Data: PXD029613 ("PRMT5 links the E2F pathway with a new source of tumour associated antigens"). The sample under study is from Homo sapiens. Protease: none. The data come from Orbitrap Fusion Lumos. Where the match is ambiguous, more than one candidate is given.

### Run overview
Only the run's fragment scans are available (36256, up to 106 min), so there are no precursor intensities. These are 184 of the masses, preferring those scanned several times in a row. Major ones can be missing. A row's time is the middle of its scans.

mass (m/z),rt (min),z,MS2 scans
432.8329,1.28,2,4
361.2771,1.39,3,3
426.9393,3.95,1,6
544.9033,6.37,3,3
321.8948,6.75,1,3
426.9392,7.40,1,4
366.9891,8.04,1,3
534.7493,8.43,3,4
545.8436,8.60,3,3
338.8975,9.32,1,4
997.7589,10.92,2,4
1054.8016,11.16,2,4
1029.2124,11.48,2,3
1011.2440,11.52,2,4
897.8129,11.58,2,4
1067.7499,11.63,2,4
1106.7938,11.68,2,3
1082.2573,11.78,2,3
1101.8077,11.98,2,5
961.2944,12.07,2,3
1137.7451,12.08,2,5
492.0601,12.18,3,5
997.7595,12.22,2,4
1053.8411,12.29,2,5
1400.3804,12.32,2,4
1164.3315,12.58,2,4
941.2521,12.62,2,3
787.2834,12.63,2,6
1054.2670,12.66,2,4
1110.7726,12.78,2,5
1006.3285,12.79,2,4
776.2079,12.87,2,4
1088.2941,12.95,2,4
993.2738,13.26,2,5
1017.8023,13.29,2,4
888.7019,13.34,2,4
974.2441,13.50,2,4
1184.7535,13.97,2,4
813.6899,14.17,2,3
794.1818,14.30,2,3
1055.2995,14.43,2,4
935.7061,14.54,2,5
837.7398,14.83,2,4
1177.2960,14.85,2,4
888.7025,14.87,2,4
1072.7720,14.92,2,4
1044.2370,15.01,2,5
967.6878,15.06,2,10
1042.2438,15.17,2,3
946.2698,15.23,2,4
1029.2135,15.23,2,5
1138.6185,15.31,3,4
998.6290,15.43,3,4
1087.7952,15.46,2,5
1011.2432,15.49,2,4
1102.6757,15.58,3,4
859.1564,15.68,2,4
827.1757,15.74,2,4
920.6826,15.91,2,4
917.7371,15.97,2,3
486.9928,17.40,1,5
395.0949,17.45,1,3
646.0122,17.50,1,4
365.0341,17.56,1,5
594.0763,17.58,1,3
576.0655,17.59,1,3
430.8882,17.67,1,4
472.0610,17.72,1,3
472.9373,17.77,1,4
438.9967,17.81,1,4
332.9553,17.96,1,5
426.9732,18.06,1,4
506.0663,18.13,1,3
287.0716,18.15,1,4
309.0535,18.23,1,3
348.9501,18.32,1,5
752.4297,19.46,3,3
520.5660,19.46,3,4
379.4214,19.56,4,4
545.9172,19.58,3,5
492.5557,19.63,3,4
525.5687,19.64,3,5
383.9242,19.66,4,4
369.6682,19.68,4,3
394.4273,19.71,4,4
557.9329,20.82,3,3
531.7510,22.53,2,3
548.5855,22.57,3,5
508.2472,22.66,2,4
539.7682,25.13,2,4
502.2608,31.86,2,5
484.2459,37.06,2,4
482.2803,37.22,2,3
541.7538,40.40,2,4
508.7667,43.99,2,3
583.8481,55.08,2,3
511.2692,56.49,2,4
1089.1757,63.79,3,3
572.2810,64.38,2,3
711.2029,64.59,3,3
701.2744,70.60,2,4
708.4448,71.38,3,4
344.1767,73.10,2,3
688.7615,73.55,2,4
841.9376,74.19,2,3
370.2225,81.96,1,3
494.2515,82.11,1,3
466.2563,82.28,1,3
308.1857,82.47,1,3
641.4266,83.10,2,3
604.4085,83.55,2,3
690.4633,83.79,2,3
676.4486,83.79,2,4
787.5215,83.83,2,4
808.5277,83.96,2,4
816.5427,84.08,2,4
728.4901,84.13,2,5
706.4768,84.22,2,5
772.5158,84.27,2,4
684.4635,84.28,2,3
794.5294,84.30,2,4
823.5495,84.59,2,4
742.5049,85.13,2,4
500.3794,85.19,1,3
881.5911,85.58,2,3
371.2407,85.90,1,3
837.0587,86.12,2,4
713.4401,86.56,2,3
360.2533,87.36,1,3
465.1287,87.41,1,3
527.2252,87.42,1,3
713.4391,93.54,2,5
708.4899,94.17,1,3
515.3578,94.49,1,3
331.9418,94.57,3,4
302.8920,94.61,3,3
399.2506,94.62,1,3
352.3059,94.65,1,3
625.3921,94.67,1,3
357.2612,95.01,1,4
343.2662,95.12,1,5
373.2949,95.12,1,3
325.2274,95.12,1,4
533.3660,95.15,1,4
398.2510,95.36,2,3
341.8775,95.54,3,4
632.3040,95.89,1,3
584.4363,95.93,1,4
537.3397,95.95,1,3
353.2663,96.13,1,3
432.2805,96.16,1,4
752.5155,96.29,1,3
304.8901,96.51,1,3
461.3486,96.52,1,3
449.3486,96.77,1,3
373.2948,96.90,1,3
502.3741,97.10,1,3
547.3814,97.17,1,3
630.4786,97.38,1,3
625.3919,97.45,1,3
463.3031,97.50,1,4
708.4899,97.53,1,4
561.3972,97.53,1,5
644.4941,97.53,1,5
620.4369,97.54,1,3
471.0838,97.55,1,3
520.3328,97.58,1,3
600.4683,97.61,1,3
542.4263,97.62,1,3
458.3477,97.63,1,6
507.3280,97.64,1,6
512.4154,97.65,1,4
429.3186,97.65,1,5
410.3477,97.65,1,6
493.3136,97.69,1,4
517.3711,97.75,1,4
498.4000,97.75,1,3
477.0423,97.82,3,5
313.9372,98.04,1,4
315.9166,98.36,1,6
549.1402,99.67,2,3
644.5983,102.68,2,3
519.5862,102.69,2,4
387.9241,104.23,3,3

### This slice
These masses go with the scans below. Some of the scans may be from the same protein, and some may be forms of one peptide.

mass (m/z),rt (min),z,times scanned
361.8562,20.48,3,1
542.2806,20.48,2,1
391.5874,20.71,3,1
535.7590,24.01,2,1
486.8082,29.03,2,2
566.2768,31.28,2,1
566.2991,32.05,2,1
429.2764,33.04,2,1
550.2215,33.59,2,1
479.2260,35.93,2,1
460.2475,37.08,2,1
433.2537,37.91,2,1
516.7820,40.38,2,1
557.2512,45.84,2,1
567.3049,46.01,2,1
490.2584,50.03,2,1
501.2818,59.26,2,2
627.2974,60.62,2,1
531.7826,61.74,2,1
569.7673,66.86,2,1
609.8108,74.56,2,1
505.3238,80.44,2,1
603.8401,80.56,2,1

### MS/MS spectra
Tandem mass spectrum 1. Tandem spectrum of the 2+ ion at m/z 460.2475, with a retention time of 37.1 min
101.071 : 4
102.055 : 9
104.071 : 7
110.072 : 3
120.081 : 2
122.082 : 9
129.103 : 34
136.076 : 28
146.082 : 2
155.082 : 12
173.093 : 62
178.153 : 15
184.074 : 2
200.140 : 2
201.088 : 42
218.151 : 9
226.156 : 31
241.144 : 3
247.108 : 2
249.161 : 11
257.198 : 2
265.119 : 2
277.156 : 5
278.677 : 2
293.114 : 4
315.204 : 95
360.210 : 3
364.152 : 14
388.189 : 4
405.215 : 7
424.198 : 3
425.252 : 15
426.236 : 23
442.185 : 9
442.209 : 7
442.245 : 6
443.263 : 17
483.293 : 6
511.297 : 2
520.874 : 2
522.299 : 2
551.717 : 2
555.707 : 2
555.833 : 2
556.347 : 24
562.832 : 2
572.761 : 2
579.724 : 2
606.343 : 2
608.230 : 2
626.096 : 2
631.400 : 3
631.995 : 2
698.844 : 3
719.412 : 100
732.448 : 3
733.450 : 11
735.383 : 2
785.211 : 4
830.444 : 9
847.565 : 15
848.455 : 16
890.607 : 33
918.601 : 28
Leading candidate: AEYLQPKA, near certain
Protein: Transforming growth factor beta receptor type 3 (TGFBR3, Q03167)
Ion assignments: 101.071 (Q immonium), 102.055 (E immonium), 136.076 (Y immonium), 173.093 (a2), 200.140 (y2-H2O), 201.088 (b2), 218.151 (y2), 226.156 (internal PK), 249.161 (internal YL-CO), 265.119 (internal EY-CO), 277.156 (internal YL), 278.677 (y5++), 293.114 (internal EY), 315.204 (y3), 360.210 (y6++), 364.152 (b3), 405.215 (internal YLQ), 425.252 (y4-H2O), 426.236 (y4-NH3), 443.263 (y4), 556.347 (y5), 719.412 (y6), 830.444 (b7), 848.455 (y7)

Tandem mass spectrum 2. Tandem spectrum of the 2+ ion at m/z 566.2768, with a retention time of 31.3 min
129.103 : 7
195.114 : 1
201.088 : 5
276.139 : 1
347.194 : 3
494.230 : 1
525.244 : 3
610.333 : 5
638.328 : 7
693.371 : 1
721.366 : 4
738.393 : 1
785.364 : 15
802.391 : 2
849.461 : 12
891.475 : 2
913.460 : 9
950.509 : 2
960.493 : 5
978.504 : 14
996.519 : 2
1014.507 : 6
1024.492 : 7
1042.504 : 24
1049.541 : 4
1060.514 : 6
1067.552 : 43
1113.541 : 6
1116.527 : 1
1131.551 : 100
Leading candidate: [-17.0265]-QEQRIM[+15.9949]KEA, near certain
Protein: DDB1- and CUL4-associated factor 13 (DCAF13, Q9NV06)
Ion assignments: 201.088 (y2-H2O), 347.194 (y3), 494.230 (y4), 525.244 (b4), 610.333 (a5), 638.328 (b5), 721.366 (b6-CH4SO), 785.364 (b6), 849.461 (b7-CH4SO), 891.475 (y7), 913.460 (b7), 978.504 (b8-CH4SO), 1014.507 (a8), 1024.492 (b8-H2O), 1042.504 (b8), 1131.551 (prec)

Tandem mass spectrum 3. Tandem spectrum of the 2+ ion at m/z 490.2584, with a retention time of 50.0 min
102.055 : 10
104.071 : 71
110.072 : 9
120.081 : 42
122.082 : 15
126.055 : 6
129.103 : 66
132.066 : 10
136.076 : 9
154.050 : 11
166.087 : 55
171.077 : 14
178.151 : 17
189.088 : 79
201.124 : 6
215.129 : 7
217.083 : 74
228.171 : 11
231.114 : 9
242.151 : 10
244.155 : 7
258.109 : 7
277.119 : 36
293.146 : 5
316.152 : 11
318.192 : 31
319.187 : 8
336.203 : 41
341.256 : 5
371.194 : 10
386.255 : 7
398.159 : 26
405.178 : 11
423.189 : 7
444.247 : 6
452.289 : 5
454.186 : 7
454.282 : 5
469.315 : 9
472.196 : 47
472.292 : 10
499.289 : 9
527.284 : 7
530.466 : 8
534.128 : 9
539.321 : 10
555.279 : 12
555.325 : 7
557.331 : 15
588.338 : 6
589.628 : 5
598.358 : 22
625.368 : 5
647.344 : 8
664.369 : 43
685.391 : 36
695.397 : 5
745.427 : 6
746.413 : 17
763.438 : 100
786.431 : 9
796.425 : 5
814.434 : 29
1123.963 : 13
Leading candidate: SEVKIQEF, near certain
Protein: Ubiquitin-like modifier-activating enzyme 6 (UBA6, A0AVT1)
Ion assignments: 102.055 (E immonium), 120.081 (F immonium), 166.087 (y1), 189.088 (a2), 217.083 (b2), 228.171 (internal VK), 242.151 (internal IQ), 258.109 (internal QE), 277.119 (y2-H2O), 316.152 (b3), 341.256 (internal VKI), 371.194 (internal IQE), 405.178 (y3-H2O), 423.189 (y3), 444.247 (b4), 469.315 (internal VKIQ), 499.289 (internal KIQE), 539.321 (b5-H2O), 557.331 (b5), 647.344 (y5-NH3), 664.369 (y5), 685.391 (b6), 745.427 (y6-H2O), 746.413 (y6-NH3), 763.438 (y6), 796.425 (b7-H2O), 814.434 (b7)

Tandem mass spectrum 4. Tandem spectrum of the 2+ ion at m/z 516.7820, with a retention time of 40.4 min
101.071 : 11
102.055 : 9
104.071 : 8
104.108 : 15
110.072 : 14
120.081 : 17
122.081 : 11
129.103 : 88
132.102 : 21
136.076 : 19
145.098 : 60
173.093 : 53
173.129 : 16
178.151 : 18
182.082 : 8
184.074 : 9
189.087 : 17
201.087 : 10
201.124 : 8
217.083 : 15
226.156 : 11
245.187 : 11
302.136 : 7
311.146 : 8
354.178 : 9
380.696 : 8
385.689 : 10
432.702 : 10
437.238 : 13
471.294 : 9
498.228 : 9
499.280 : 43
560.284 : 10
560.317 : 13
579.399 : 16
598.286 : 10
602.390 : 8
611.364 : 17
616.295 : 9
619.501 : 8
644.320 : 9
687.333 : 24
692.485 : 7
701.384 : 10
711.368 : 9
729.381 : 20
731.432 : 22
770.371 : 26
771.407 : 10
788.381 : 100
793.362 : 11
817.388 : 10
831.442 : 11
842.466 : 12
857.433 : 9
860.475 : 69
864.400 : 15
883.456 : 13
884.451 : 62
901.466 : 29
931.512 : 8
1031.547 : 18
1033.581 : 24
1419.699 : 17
Leading candidate: TAEEKQTLL, near certain
Protein: Cilia- and flagella-associated protein 36 (CFAP36, Q96G28)
Ion assignments: 101.071 (Q immonium), 102.055 (E immonium), 132.102 (y1), 145.098 (a2), 173.093 (b2), 201.087 (internal AE), 245.187 (y2), 302.136 (b3), 385.689 (b7-H2O++), 471.294 (internal KQTL), 602.390 (y5), 687.333 (b6), 731.432 (y6), 770.371 (b7-H2O), 788.381 (b7), 842.466 (y7-H2O), 860.475 (y7), 883.456 (b8-H2O), 901.466 (b8), 931.512 (y8)

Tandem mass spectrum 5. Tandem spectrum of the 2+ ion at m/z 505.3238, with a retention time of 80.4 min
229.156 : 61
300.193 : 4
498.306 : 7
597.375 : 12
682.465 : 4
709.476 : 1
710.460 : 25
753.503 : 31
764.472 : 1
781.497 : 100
Leading candidate: VELRVLALP, likely; or VELVRALPL, long shot
Ion assignments for the leading candidate: 229.156 (y2), 300.193 (y3), 498.306 (b4), 597.375 (b5), 682.465 (a6), 710.460 (b6), 753.503 (a7), 764.472 (b7-NH3), 781.497 (b7)

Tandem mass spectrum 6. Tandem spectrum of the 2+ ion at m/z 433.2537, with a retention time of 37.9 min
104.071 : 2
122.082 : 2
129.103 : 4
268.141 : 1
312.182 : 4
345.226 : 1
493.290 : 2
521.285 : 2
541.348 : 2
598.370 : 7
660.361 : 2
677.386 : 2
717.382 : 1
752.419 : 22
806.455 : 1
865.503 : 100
Leading candidate: [-17.0265]-QRGPVRGI, very likely
Protein: Small ribosomal subunit protein eS17 (RPS17, P08708)
Ion assignments: 268.141 (b2), 345.226 (y3), 493.290 (a5), 521.285 (b5), 541.348 (y5), 598.370 (y6), 660.361 (b6-NH3), 677.386 (b6), 717.382 (b7-NH3), 865.503 (prec)

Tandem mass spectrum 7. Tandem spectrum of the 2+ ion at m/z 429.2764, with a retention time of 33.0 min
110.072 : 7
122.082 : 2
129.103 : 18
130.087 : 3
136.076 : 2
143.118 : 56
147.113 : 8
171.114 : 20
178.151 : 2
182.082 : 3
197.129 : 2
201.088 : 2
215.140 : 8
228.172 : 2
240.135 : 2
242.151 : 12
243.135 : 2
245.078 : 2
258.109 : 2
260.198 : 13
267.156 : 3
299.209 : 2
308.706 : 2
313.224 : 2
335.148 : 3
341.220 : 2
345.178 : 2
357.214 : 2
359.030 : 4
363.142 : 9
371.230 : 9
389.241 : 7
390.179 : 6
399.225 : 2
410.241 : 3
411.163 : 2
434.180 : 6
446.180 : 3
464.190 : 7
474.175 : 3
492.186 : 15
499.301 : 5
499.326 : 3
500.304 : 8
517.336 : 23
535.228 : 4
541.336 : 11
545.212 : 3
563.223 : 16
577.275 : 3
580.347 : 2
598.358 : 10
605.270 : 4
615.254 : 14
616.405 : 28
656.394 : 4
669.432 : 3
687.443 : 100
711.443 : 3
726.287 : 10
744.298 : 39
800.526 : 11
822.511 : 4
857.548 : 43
Leading candidate: GLAVKELK, near certain
Protein: Large ribosomal subunit protein eL38 (RPL38, P63173)
Ion assignments: 129.103 (y1-H2O), 130.087 (y1-NH3), 143.118 (a2), 147.113 (y1), 171.114 (b2), 215.140 (internal EL-CO), 228.172 (internal VK), 242.151 (b3), 243.135 (internal EL), 260.198 (y2), 299.209 (internal AVK), 308.706 (y5++), 313.224 (a4), 341.220 (b4), 357.214 (internal VKE), 371.230 (y3-H2O), 389.241 (y3), 499.326 (y4-H2O), 517.336 (y4), 580.347 (b6-H2O), 598.358 (b6), 616.405 (y5), 669.432 (y6-H2O), 687.443 (y6), 711.443 (b7), 800.526 (y7), 857.548 (prec)

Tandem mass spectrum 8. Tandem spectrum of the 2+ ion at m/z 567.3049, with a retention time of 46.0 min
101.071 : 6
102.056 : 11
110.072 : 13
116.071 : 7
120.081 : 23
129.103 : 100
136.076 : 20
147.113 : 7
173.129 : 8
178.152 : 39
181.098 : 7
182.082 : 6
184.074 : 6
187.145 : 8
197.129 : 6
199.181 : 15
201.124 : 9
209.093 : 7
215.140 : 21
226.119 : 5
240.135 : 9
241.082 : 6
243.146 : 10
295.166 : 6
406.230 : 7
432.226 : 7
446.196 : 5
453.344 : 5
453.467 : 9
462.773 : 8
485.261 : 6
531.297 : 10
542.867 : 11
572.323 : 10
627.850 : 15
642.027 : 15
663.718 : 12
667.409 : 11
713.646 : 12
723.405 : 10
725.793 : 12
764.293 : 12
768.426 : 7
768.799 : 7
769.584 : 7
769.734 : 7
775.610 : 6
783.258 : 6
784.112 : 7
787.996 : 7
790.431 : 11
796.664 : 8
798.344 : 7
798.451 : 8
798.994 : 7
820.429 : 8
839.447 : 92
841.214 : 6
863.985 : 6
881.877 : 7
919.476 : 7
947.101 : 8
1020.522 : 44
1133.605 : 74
Leading candidate: LTEKMVHIY, near certain
Protein: E3 ubiquitin-protein ligase RFWD3 (RFWD3, Q6PCD5)
Ion assignments: 102.056 (E immonium), 110.072 (H immonium), 136.076 (Y immonium), 182.082 (y1), 187.145 (a2), 197.129 (b2-H2O), 215.140 (b2), 295.166 (y2), 432.226 (y3), 531.297 (y4), 790.431 (y6), 839.447 (b7), 919.476 (y7), 1020.522 (y8), 1133.605 (prec)

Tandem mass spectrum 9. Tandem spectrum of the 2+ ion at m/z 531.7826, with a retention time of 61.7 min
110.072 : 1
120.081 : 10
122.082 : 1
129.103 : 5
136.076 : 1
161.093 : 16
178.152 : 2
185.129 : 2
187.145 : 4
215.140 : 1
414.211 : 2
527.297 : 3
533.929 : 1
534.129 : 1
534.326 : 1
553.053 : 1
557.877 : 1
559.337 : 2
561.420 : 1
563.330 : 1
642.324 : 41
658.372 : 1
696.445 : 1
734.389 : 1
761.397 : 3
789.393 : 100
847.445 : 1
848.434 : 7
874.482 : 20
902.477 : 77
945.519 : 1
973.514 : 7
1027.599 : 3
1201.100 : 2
Leading candidate: REQIDFLAA, near certain
Protein: Mitotic interactor and substrate of PLK1 (MISP, Q8IVT2)
Ion assignments: 120.081 (F immonium), 161.093 (y2), 185.129 (internal LA), 414.211 (b3), 527.297 (b4), 642.324 (b5), 761.397 (a6), 789.393 (b6), 874.482 (a7), 902.477 (b7), 945.519 (a8), 973.514 (b8)

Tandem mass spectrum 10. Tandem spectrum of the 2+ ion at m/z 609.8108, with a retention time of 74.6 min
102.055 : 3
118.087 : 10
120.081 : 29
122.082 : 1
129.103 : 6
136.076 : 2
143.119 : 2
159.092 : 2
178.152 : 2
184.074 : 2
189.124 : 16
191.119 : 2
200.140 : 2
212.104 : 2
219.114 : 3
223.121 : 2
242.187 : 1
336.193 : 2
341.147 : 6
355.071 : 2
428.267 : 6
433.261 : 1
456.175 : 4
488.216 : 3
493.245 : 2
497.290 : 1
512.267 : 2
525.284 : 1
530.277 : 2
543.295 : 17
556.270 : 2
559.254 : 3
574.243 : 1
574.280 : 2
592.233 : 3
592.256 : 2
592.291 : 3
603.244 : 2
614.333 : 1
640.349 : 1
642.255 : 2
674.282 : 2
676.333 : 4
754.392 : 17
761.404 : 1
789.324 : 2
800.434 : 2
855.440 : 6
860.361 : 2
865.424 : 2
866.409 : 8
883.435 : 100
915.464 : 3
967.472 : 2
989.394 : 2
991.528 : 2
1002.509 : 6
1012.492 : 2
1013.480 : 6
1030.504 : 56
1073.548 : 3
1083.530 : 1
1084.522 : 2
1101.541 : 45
Leading candidate: KLWDPNEFAV, near certain
Protein: Protein EFR3 homolog A (EFR3A, Q14156)
Ion assignments: 102.055 (E immonium), 118.087 (y1), 120.081 (F immonium), 159.092 (W immonium), 189.124 (y2), 191.119 (internal FA-CO), 212.104 (internal PN), 219.114 (internal FA), 242.187 (b2), 336.193 (y3), 341.147 (internal PNE), 428.267 (b3), 456.175 (internal DPNE), 488.216 (internal PNEF), 525.284 (b4-H2O), 543.295 (b4), 559.254 (internal PNEFA), 640.349 (b5), 676.333 (y6), 754.392 (b6), 855.440 (a7), 865.424 (b7-H2O), 866.409 (b7-NH3), 883.435 (b7), 1002.509 (a8), 1012.492 (b8-H2O), 1013.480 (b8-NH3), 1030.504 (b8), 1073.548 (a9), 1083.530 (b9-H2O), 1084.522 (b9-NH3), 1101.541 (b9)

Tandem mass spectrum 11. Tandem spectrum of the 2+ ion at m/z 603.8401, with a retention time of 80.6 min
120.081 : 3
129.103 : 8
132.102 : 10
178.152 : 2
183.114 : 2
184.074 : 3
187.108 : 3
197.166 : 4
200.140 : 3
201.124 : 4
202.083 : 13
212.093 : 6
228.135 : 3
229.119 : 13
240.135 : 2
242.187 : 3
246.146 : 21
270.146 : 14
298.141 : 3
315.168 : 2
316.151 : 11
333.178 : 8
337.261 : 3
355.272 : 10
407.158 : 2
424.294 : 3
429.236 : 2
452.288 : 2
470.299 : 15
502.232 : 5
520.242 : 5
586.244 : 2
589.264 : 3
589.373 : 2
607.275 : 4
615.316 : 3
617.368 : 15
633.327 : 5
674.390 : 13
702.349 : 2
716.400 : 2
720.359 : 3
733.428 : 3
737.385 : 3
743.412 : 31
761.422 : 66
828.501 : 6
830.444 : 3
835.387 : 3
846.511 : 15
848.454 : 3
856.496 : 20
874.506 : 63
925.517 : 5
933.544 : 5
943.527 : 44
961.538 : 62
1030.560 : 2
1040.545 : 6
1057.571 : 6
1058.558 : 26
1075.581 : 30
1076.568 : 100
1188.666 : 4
Leading candidate: KLLDFGSLSNL, near certain
Protein: Small ribosomal subunit protein eS17 (RPS17, P08708)
Ion assignments: 120.081 (F immonium), 132.102 (y1), 183.114 (internal SL-H2O), 184.074 (internal SN-H2O), 201.124 (internal SL), 202.083 (internal SN), 228.135 (y2-H2O), 229.119 (y2-NH3), 242.187 (b2), 246.146 (y2), 315.168 (y3-H2O), 316.151 (y3-NH3), 333.178 (y3), 337.261 (b3-H2O), 355.272 (b3), 407.158 (internal DFGS), 429.236 (y4-NH3), 452.288 (b4-H2O), 470.299 (b4), 589.373 (a5), 617.368 (b5), 674.390 (b6), 720.359 (y7-NH3), 733.428 (a7), 737.385 (y7), 743.412 (b7-H2O), 761.422 (b7), 835.387 (y8-NH3), 846.511 (a8), 856.496 (b8-H2O), 874.506 (b8), 933.544 (a9), 943.527 (b9-H2O), 961.538 (b9), 1057.571 (b10-H2O), 1058.558 (b10-NH3), 1075.581 (b10)

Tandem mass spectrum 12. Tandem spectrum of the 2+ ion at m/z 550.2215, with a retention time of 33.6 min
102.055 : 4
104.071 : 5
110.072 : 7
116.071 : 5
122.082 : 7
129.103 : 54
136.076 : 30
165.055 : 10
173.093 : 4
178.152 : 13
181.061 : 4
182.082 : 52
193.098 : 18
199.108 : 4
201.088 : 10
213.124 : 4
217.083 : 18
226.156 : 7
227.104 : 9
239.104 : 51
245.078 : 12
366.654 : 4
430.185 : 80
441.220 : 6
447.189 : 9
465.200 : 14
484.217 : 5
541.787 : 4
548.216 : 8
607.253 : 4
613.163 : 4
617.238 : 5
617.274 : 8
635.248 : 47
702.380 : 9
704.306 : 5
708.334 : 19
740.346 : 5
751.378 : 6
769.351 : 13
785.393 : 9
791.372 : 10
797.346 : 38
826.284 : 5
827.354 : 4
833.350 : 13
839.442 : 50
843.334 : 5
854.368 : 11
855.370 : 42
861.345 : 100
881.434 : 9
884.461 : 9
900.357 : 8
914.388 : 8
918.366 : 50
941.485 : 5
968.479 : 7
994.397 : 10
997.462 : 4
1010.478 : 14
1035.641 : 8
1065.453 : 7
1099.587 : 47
Leading candidate: DEM[+15.9949]RSPEGY, near certain
Protein: Zinc finger protein 768 (ZNF768, Q9H5H4)
Ion assignments: 102.055 (E immonium), 136.076 (Y immonium), 182.082 (y1), 199.108 (internal PE-CO), 217.083 (a2), 227.104 (internal PE), 239.104 (y2), 245.078 (b2), 366.654 (b6++), 447.189 (y4-H2O), 465.200 (y4), 484.217 (b4-CH4SO), 548.216 (b4), 607.253 (a5), 617.238 (b5-H2O), 635.248 (b5), 708.334 (y6), 791.372 (y7-CH4SO), 797.346 (b7-CH4SO), 833.350 (a7), 843.334 (b7-H2O), 854.368 (b8-CH4SO), 855.370 (y7), 861.345 (b7), 900.357 (b8-H2O), 918.366 (b8)

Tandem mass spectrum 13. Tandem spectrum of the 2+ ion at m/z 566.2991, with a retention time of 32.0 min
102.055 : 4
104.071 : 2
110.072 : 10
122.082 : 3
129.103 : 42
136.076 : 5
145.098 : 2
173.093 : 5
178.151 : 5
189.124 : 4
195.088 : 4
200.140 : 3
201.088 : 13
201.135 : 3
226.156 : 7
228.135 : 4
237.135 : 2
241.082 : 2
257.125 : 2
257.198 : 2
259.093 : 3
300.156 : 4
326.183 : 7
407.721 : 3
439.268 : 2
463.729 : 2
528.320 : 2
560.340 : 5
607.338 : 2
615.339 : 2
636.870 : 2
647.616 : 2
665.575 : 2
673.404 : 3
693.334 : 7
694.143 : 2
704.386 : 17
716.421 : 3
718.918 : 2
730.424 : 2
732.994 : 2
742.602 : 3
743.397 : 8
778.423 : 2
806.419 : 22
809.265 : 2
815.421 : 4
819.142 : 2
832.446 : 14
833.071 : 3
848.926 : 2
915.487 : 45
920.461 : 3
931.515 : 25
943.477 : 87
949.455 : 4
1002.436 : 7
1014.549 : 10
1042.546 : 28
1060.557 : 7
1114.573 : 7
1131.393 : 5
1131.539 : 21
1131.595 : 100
Leading candidate: AEVQHQLHVA, near certain
Protein: Enhancer of mRNA-decapping protein 4 (EDC4, Q6P2E9)
Ion assignments: 102.055 (E immonium), 110.072 (H immonium), 173.093 (a2), 189.124 (y2), 200.140 (internal VQ-CO), 201.088 (b2), 228.135 (internal VQ), 237.135 (internal HV), 300.156 (b3), 326.183 (y3), 439.268 (y4), 463.729 (b8-NH3++), 693.334 (b6), 704.386 (y6), 778.423 (a7), 806.419 (b7), 815.421 (y7-NH3), 832.446 (y7), 915.487 (a8), 931.515 (y8), 943.477 (b8), 1014.549 (a9), 1042.546 (b9), 1060.557 (y9), 1131.595 (prec)

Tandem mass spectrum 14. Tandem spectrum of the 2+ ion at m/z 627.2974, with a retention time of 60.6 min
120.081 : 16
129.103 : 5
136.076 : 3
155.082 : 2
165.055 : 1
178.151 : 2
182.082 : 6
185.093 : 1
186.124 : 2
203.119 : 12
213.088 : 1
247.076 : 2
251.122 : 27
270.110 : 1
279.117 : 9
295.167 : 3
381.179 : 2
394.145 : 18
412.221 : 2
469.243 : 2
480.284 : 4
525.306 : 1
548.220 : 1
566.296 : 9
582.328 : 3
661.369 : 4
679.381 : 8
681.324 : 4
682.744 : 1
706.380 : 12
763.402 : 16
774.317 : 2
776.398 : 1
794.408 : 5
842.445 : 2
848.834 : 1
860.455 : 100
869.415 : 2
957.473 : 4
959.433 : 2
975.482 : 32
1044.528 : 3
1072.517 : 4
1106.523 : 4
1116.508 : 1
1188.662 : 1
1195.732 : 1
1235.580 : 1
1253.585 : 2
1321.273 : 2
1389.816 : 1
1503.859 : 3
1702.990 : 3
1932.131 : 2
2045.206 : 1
Leading candidate: FMDPGPEGKLY, near certain
Protein: Phosphorylase b kinase regulatory subunit alpha, skeletal muscle isoform (PHKA1, P46020)
Ion assignments: 120.081 (F immonium), 136.076 (Y immonium), 155.082 (internal PG), 182.082 (y1), 185.093 (internal DP-CO), 186.124 (internal GK), 213.088 (internal DP), 247.076 (internal MD), 251.122 (a2), 270.110 (internal DPG), 279.117 (b2), 295.167 (y2), 381.179 (internal PGPE), 394.145 (b3), 412.221 (internal PEGK), 480.284 (y4), 525.306 (internal PEGKL), 548.220 (b5), 566.296 (internal PGPEGK), 706.380 (y6), 763.402 (y7), 774.317 (b7), 842.445 (y8-H2O), 860.455 (y8), 957.473 (y9-H2O), 959.433 (b9), 975.482 (y9), 1044.528 (a10), 1072.517 (b10), 1106.523 (y10), 1253.585 (prec)

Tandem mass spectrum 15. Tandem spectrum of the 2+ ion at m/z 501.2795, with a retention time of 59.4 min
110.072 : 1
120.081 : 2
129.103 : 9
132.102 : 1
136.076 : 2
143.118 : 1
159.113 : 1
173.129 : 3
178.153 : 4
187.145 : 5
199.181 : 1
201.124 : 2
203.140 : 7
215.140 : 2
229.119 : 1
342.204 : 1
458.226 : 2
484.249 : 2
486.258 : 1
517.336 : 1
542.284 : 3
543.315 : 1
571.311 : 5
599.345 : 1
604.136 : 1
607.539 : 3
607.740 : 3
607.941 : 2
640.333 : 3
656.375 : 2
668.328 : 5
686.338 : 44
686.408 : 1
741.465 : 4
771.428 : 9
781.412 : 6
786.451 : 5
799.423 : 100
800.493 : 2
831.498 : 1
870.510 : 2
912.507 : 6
Leading candidate: KLEAEDIAL, near certain
Protein: Gamma-parvin (PARVG, Q9HBI0)
Ion assignments: 132.102 (y1), 201.124 (internal DI-CO), 203.140 (y2), 229.119 (internal DI), 542.284 (y5-H2O), 543.315 (a5), 571.311 (b5), 668.328 (b6-H2O), 686.338 (b6), 771.428 (a7), 781.412 (b7-H2O), 799.423 (b7)

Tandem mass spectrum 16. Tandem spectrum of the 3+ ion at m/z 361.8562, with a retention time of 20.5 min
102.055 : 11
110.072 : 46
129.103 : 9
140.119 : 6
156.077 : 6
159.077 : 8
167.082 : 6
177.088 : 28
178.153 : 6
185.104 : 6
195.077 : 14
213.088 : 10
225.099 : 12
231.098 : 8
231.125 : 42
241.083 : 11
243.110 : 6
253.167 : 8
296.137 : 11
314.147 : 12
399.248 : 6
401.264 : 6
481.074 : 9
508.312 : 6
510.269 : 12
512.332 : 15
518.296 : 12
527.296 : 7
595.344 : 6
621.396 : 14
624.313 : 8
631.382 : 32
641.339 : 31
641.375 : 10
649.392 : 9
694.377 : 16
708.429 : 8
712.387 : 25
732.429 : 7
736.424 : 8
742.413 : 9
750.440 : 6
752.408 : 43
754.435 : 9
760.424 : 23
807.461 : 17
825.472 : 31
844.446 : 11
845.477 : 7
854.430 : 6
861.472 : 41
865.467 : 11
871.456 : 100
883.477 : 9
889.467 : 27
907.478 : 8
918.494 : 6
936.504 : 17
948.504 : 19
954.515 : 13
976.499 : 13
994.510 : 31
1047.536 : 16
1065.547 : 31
Leading candidate: EELRNKHSA, near certain
Protein: NADH-cytochrome b5 reductase 3 (CYB5R3, P00387)
Ion assignments: 102.055 (a1), 110.072 (H immonium), 159.077 (y2-H2O), 177.088 (y2), 231.098 (a2), 241.083 (b2-H2O), 296.137 (y3-H2O), 314.147 (y3), 399.248 (internal RNK), 510.269 (b4-H2O), 512.332 (internal LRNK), 624.313 (b5-H2O), 694.377 (y6-H2O), 712.387 (y6), 752.408 (b6-H2O), 807.461 (y7-H2O), 825.472 (y7), 889.467 (b7-H2O), 907.478 (b7), 936.504 (y8-H2O), 954.515 (y8), 976.499 (b8-H2O), 994.510 (b8)

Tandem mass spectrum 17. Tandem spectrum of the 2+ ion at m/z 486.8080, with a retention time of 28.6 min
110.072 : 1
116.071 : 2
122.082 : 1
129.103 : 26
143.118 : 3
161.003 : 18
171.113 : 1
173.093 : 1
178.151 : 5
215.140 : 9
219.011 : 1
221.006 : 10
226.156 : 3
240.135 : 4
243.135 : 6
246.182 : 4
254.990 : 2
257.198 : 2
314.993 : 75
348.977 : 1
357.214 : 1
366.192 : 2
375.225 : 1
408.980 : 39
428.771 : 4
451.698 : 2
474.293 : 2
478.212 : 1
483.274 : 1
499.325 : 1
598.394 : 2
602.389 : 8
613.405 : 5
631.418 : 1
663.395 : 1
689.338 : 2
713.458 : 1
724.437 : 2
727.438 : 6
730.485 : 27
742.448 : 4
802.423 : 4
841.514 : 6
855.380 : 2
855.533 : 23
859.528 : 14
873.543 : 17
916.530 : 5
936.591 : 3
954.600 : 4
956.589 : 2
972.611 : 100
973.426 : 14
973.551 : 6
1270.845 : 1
Leading candidate: LEKKVEKV, near certain
Protein: Heat shock protein HSP 90-alpha (HSP90AA1, P07900)
Ion assignments: 215.140 (a2), 243.135 (b2), 246.182 (y2), 357.214 (y3-H2O), 375.225 (y3), 474.293 (y4), 499.325 (b4), 598.394 (b5), 602.389 (y5), 713.458 (y6-NH3), 727.438 (b6), 730.485 (y6), 841.514 (y7-H2O), 855.533 (b7), 859.528 (y7), 972.611 (prec)

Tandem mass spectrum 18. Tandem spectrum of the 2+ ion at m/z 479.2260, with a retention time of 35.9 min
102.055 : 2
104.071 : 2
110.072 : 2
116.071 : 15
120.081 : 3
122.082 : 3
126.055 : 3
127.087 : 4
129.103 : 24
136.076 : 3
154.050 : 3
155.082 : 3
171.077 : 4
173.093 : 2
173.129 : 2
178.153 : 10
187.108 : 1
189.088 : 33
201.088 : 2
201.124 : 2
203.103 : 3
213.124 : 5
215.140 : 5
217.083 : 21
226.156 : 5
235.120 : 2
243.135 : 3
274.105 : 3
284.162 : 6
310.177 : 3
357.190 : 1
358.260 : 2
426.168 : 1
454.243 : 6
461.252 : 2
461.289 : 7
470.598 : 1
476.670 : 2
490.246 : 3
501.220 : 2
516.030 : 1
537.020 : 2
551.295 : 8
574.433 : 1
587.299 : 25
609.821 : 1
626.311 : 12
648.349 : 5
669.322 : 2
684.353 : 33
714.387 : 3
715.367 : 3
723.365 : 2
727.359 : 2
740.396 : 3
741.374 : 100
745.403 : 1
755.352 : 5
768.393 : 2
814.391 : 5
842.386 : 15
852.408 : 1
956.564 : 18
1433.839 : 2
Leading candidate: SEGPPRMSP, near certain
Protein: Ataxin-2 (ATXN2, Q99700)
Ion assignments: 102.055 (E immonium), 116.071 (y1), 127.087 (internal GP-CO), 155.082 (internal GP), 189.088 (a2), 203.103 (y2), 217.083 (b2), 274.105 (b3), 490.246 (y4), 587.299 (y5), 684.353 (y6), 723.365 (y7-H2O), 727.359 (a7), 741.374 (y7), 755.352 (b7), 814.391 (a8), 842.386 (b8), 852.408 (y8-H2O)

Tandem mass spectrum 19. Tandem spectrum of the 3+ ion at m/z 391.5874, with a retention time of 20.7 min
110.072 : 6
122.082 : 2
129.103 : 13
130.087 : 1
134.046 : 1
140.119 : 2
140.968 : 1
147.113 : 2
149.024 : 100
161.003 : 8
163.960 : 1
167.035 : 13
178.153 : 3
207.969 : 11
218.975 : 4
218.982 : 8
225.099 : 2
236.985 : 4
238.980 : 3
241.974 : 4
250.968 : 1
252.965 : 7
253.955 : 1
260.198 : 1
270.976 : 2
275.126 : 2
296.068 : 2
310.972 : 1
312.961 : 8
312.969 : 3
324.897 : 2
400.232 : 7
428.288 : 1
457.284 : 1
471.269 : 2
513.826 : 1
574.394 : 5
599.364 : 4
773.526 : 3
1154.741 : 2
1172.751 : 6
Leading candidate: RKDAKSVKIK, very likely
Protein: Large ribosomal subunit protein eL38 (RPL38, P63173)
Ion assignments: 129.103 (y1-H2O), 130.087 (y1-NH3), 147.113 (y1), 260.198 (y2), 400.232 (b3), 457.284 (b8++), 471.269 (b4), 513.826 (b9++), 574.394 (y5), 599.364 (b5), 773.526 (y7), 1172.751 (prec)

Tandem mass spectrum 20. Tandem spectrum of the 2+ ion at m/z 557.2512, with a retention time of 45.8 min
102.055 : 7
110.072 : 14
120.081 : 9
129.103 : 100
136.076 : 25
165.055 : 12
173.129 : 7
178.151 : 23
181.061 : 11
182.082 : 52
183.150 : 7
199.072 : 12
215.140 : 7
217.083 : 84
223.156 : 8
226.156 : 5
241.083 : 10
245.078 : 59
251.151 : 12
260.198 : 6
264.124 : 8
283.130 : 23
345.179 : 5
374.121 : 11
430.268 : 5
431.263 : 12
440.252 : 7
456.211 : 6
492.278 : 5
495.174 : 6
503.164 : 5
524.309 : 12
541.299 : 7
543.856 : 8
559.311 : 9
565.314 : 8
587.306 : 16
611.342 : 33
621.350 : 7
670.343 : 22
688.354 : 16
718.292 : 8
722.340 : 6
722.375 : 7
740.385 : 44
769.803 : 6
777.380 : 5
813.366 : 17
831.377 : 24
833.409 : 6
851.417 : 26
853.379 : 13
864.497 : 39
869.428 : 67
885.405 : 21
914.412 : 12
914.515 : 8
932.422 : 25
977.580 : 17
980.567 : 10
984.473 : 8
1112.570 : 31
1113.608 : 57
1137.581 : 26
Leading candidate: DEEESKLTY, near certain
Protein: Cilia- and flagella-associated protein 36 (CFAP36, Q96G28)
Ion assignments: 102.055 (E immonium), 136.076 (Y immonium), 182.082 (y1), 215.140 (internal LT), 217.083 (a2), 245.078 (b2), 283.130 (y2), 345.179 (internal ESK), 374.121 (b3), 430.268 (internal SKLT), 503.164 (b4), 524.309 (y4), 611.342 (y5), 718.292 (b6), 722.375 (y6-H2O), 740.385 (y6), 813.366 (b7-H2O), 831.377 (b7), 851.417 (y7-H2O), 869.428 (y7), 914.412 (b8-H2O), 932.422 (b8)

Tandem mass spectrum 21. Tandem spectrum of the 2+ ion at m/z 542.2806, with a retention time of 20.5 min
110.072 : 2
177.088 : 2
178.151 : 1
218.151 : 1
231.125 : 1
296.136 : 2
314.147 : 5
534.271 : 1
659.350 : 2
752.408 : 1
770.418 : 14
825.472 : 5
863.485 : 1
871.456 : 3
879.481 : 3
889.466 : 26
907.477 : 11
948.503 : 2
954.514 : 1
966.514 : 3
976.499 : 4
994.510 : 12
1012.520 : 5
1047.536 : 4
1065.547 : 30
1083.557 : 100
Same neutral mass as scan 16, at another charge and at about the same time. The peaks in common include that scan's b7, b8, y2, y3, y7 and y8.
Leading candidate: EELRNKHSA, near certain
Protein: NADH-cytochrome b5 reductase 3 (CYB5R3, P00387)
Ion assignments: 110.072 (H immonium), 177.088 (y2), 296.136 (y3-H2O), 314.147 (y3), 752.408 (b6-H2O), 770.418 (b6), 825.472 (y7), 879.481 (a7), 889.466 (b7-H2O), 907.477 (b7), 954.514 (y8), 966.514 (a8), 976.499 (b8-H2O), 994.510 (b8), 1083.557 (prec)

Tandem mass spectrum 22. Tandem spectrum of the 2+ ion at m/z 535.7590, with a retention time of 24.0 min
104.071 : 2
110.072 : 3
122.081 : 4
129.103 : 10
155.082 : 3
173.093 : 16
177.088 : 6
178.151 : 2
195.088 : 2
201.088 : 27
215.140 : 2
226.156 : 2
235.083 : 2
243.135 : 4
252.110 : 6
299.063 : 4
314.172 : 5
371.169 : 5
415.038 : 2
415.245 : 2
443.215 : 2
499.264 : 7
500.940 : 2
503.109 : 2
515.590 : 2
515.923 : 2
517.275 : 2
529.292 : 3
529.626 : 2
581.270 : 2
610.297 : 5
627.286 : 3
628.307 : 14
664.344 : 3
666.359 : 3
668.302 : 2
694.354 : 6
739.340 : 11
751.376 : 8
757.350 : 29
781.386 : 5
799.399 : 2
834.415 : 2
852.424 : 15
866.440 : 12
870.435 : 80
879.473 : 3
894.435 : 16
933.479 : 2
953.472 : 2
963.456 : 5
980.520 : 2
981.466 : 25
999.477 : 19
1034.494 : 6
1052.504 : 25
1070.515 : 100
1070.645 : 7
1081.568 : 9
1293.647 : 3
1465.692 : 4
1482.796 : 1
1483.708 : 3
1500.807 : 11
Leading candidate: AELEEKGHSA, near certain
Protein: Dedicator of cytokinesis protein 1 (DOCK1, Q14185)
Ion assignments: 110.072 (H immonium), 173.093 (a2), 177.088 (y2), 195.088 (internal GH), 201.088 (b2), 215.140 (internal EL-CO), 243.135 (internal EL), 314.172 (b3), 371.169 (y4), 443.215 (b4), 499.264 (y5), 610.297 (y6-H2O), 628.307 (y6), 739.340 (y7-H2O), 757.350 (y7), 852.424 (y8-H2O), 866.440 (a8), 870.435 (y8), 894.435 (b8), 953.472 (a9), 963.456 (b9-H2O), 981.466 (b9), 999.477 (y9), 1070.515 (prec)

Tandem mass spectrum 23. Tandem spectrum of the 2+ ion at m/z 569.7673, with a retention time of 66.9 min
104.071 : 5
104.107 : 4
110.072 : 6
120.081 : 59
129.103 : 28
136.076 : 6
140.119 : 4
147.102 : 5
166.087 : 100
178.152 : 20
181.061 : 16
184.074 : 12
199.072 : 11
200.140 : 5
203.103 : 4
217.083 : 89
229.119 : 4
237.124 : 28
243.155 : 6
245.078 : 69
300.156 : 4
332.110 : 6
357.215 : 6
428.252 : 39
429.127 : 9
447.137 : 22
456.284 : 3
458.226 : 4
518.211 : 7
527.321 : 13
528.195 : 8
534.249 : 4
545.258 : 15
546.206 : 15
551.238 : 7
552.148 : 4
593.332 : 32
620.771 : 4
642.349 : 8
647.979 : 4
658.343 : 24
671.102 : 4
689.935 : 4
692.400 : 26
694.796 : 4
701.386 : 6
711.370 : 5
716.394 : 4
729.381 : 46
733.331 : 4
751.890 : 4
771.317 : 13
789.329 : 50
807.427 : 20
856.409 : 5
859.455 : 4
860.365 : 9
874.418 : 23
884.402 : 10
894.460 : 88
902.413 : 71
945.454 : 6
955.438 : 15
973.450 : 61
Leading candidate: DESDVKDLAF, near certain
Protein: Elongator complex protein 4 (ELP4, Q96EB1)
Ion assignments: 120.081 (F immonium), 166.087 (y1), 217.083 (a2), 229.119 (internal DL), 237.124 (y2), 245.078 (b2), 300.156 (internal DLA), 332.110 (b3), 357.215 (internal KDL), 428.252 (internal KDLA), 429.127 (b4-H2O), 447.137 (b4), 456.284 (internal VKDL), 458.226 (internal DVKD), 518.211 (a5), 528.195 (b5-H2O), 546.206 (b5), 593.332 (y5), 692.400 (y6), 771.317 (b7-H2O), 789.329 (b7), 807.427 (y7), 874.418 (a8), 884.402 (b8-H2O), 894.460 (y8), 902.413 (b8), 945.454 (a9), 955.438 (b9-H2O), 973.450 (b9)

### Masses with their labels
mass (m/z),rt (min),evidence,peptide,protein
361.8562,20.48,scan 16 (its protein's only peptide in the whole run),EELRNKHSA,CYB5R3 (rests on one peptide)
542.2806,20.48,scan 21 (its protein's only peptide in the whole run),EELRNKHSA,CYB5R3 (rests on one peptide)
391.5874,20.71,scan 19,RKDAKSVKIK,RPL38
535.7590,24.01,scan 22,AELEEKGHSA,DOCK1
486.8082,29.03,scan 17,LEKKVEKV,HSP90AA1
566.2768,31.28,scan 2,[-17.0265]-QEQRIM[+15.9949]KEA,DCAF13
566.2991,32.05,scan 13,AEVQHQLHVA,EDC4
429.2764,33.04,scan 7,GLAVKELK,RPL38
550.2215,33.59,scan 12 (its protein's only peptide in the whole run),DEM[+15.9949]RSPEGY,ZNF768 (rests on one peptide)
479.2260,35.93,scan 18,SEGPPRMSP,ATXN2
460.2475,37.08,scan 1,AEYLQPKA,TGFBR3
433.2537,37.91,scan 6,[-17.0265]-QRGPVRGI,RPS17
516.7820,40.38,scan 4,TAEEKQTLL,CFAP36
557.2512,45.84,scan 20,DEEESKLTY,CFAP36
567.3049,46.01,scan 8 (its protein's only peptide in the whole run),LTEKMVHIY,RFWD3 (rests on one peptide)
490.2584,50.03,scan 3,SEVKIQEF,UBA6
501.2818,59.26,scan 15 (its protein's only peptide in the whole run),KLEAEDIAL,PARVG (rests on one peptide)
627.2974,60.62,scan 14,FMDPGPEGKLY,PHKA1
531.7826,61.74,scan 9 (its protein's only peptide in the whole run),REQIDFLAA,MISP (rests on one peptide)
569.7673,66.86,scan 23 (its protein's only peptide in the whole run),DESDVKDLAF,ELP4 (rests on one peptide)
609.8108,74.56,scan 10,KLWDPNEFAV,EFR3A
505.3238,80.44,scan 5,VELRVLALP (uncertain),-
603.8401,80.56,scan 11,KLLDFGSLSNL,RPS17

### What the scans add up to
- Scans 4 and 20: 2 peptides of Cilia- and flagella-associated protein 36 (CFAP36, Q96G28). These scans cover residues 42-50 and 318-326 of its 342 residues.
- Scans 6 and 11: 2 peptides of Small ribosomal subunit protein eS17 (RPS17, P08708). These scans cover residues 62-69 and 107-117 of its 135 residues.
- Scans 7 and 19: 2 peptides of Large ribosomal subunit protein eL38 (RPL38, P63173). These scans cover residues 17-26 and 63-70 of its 70 residues.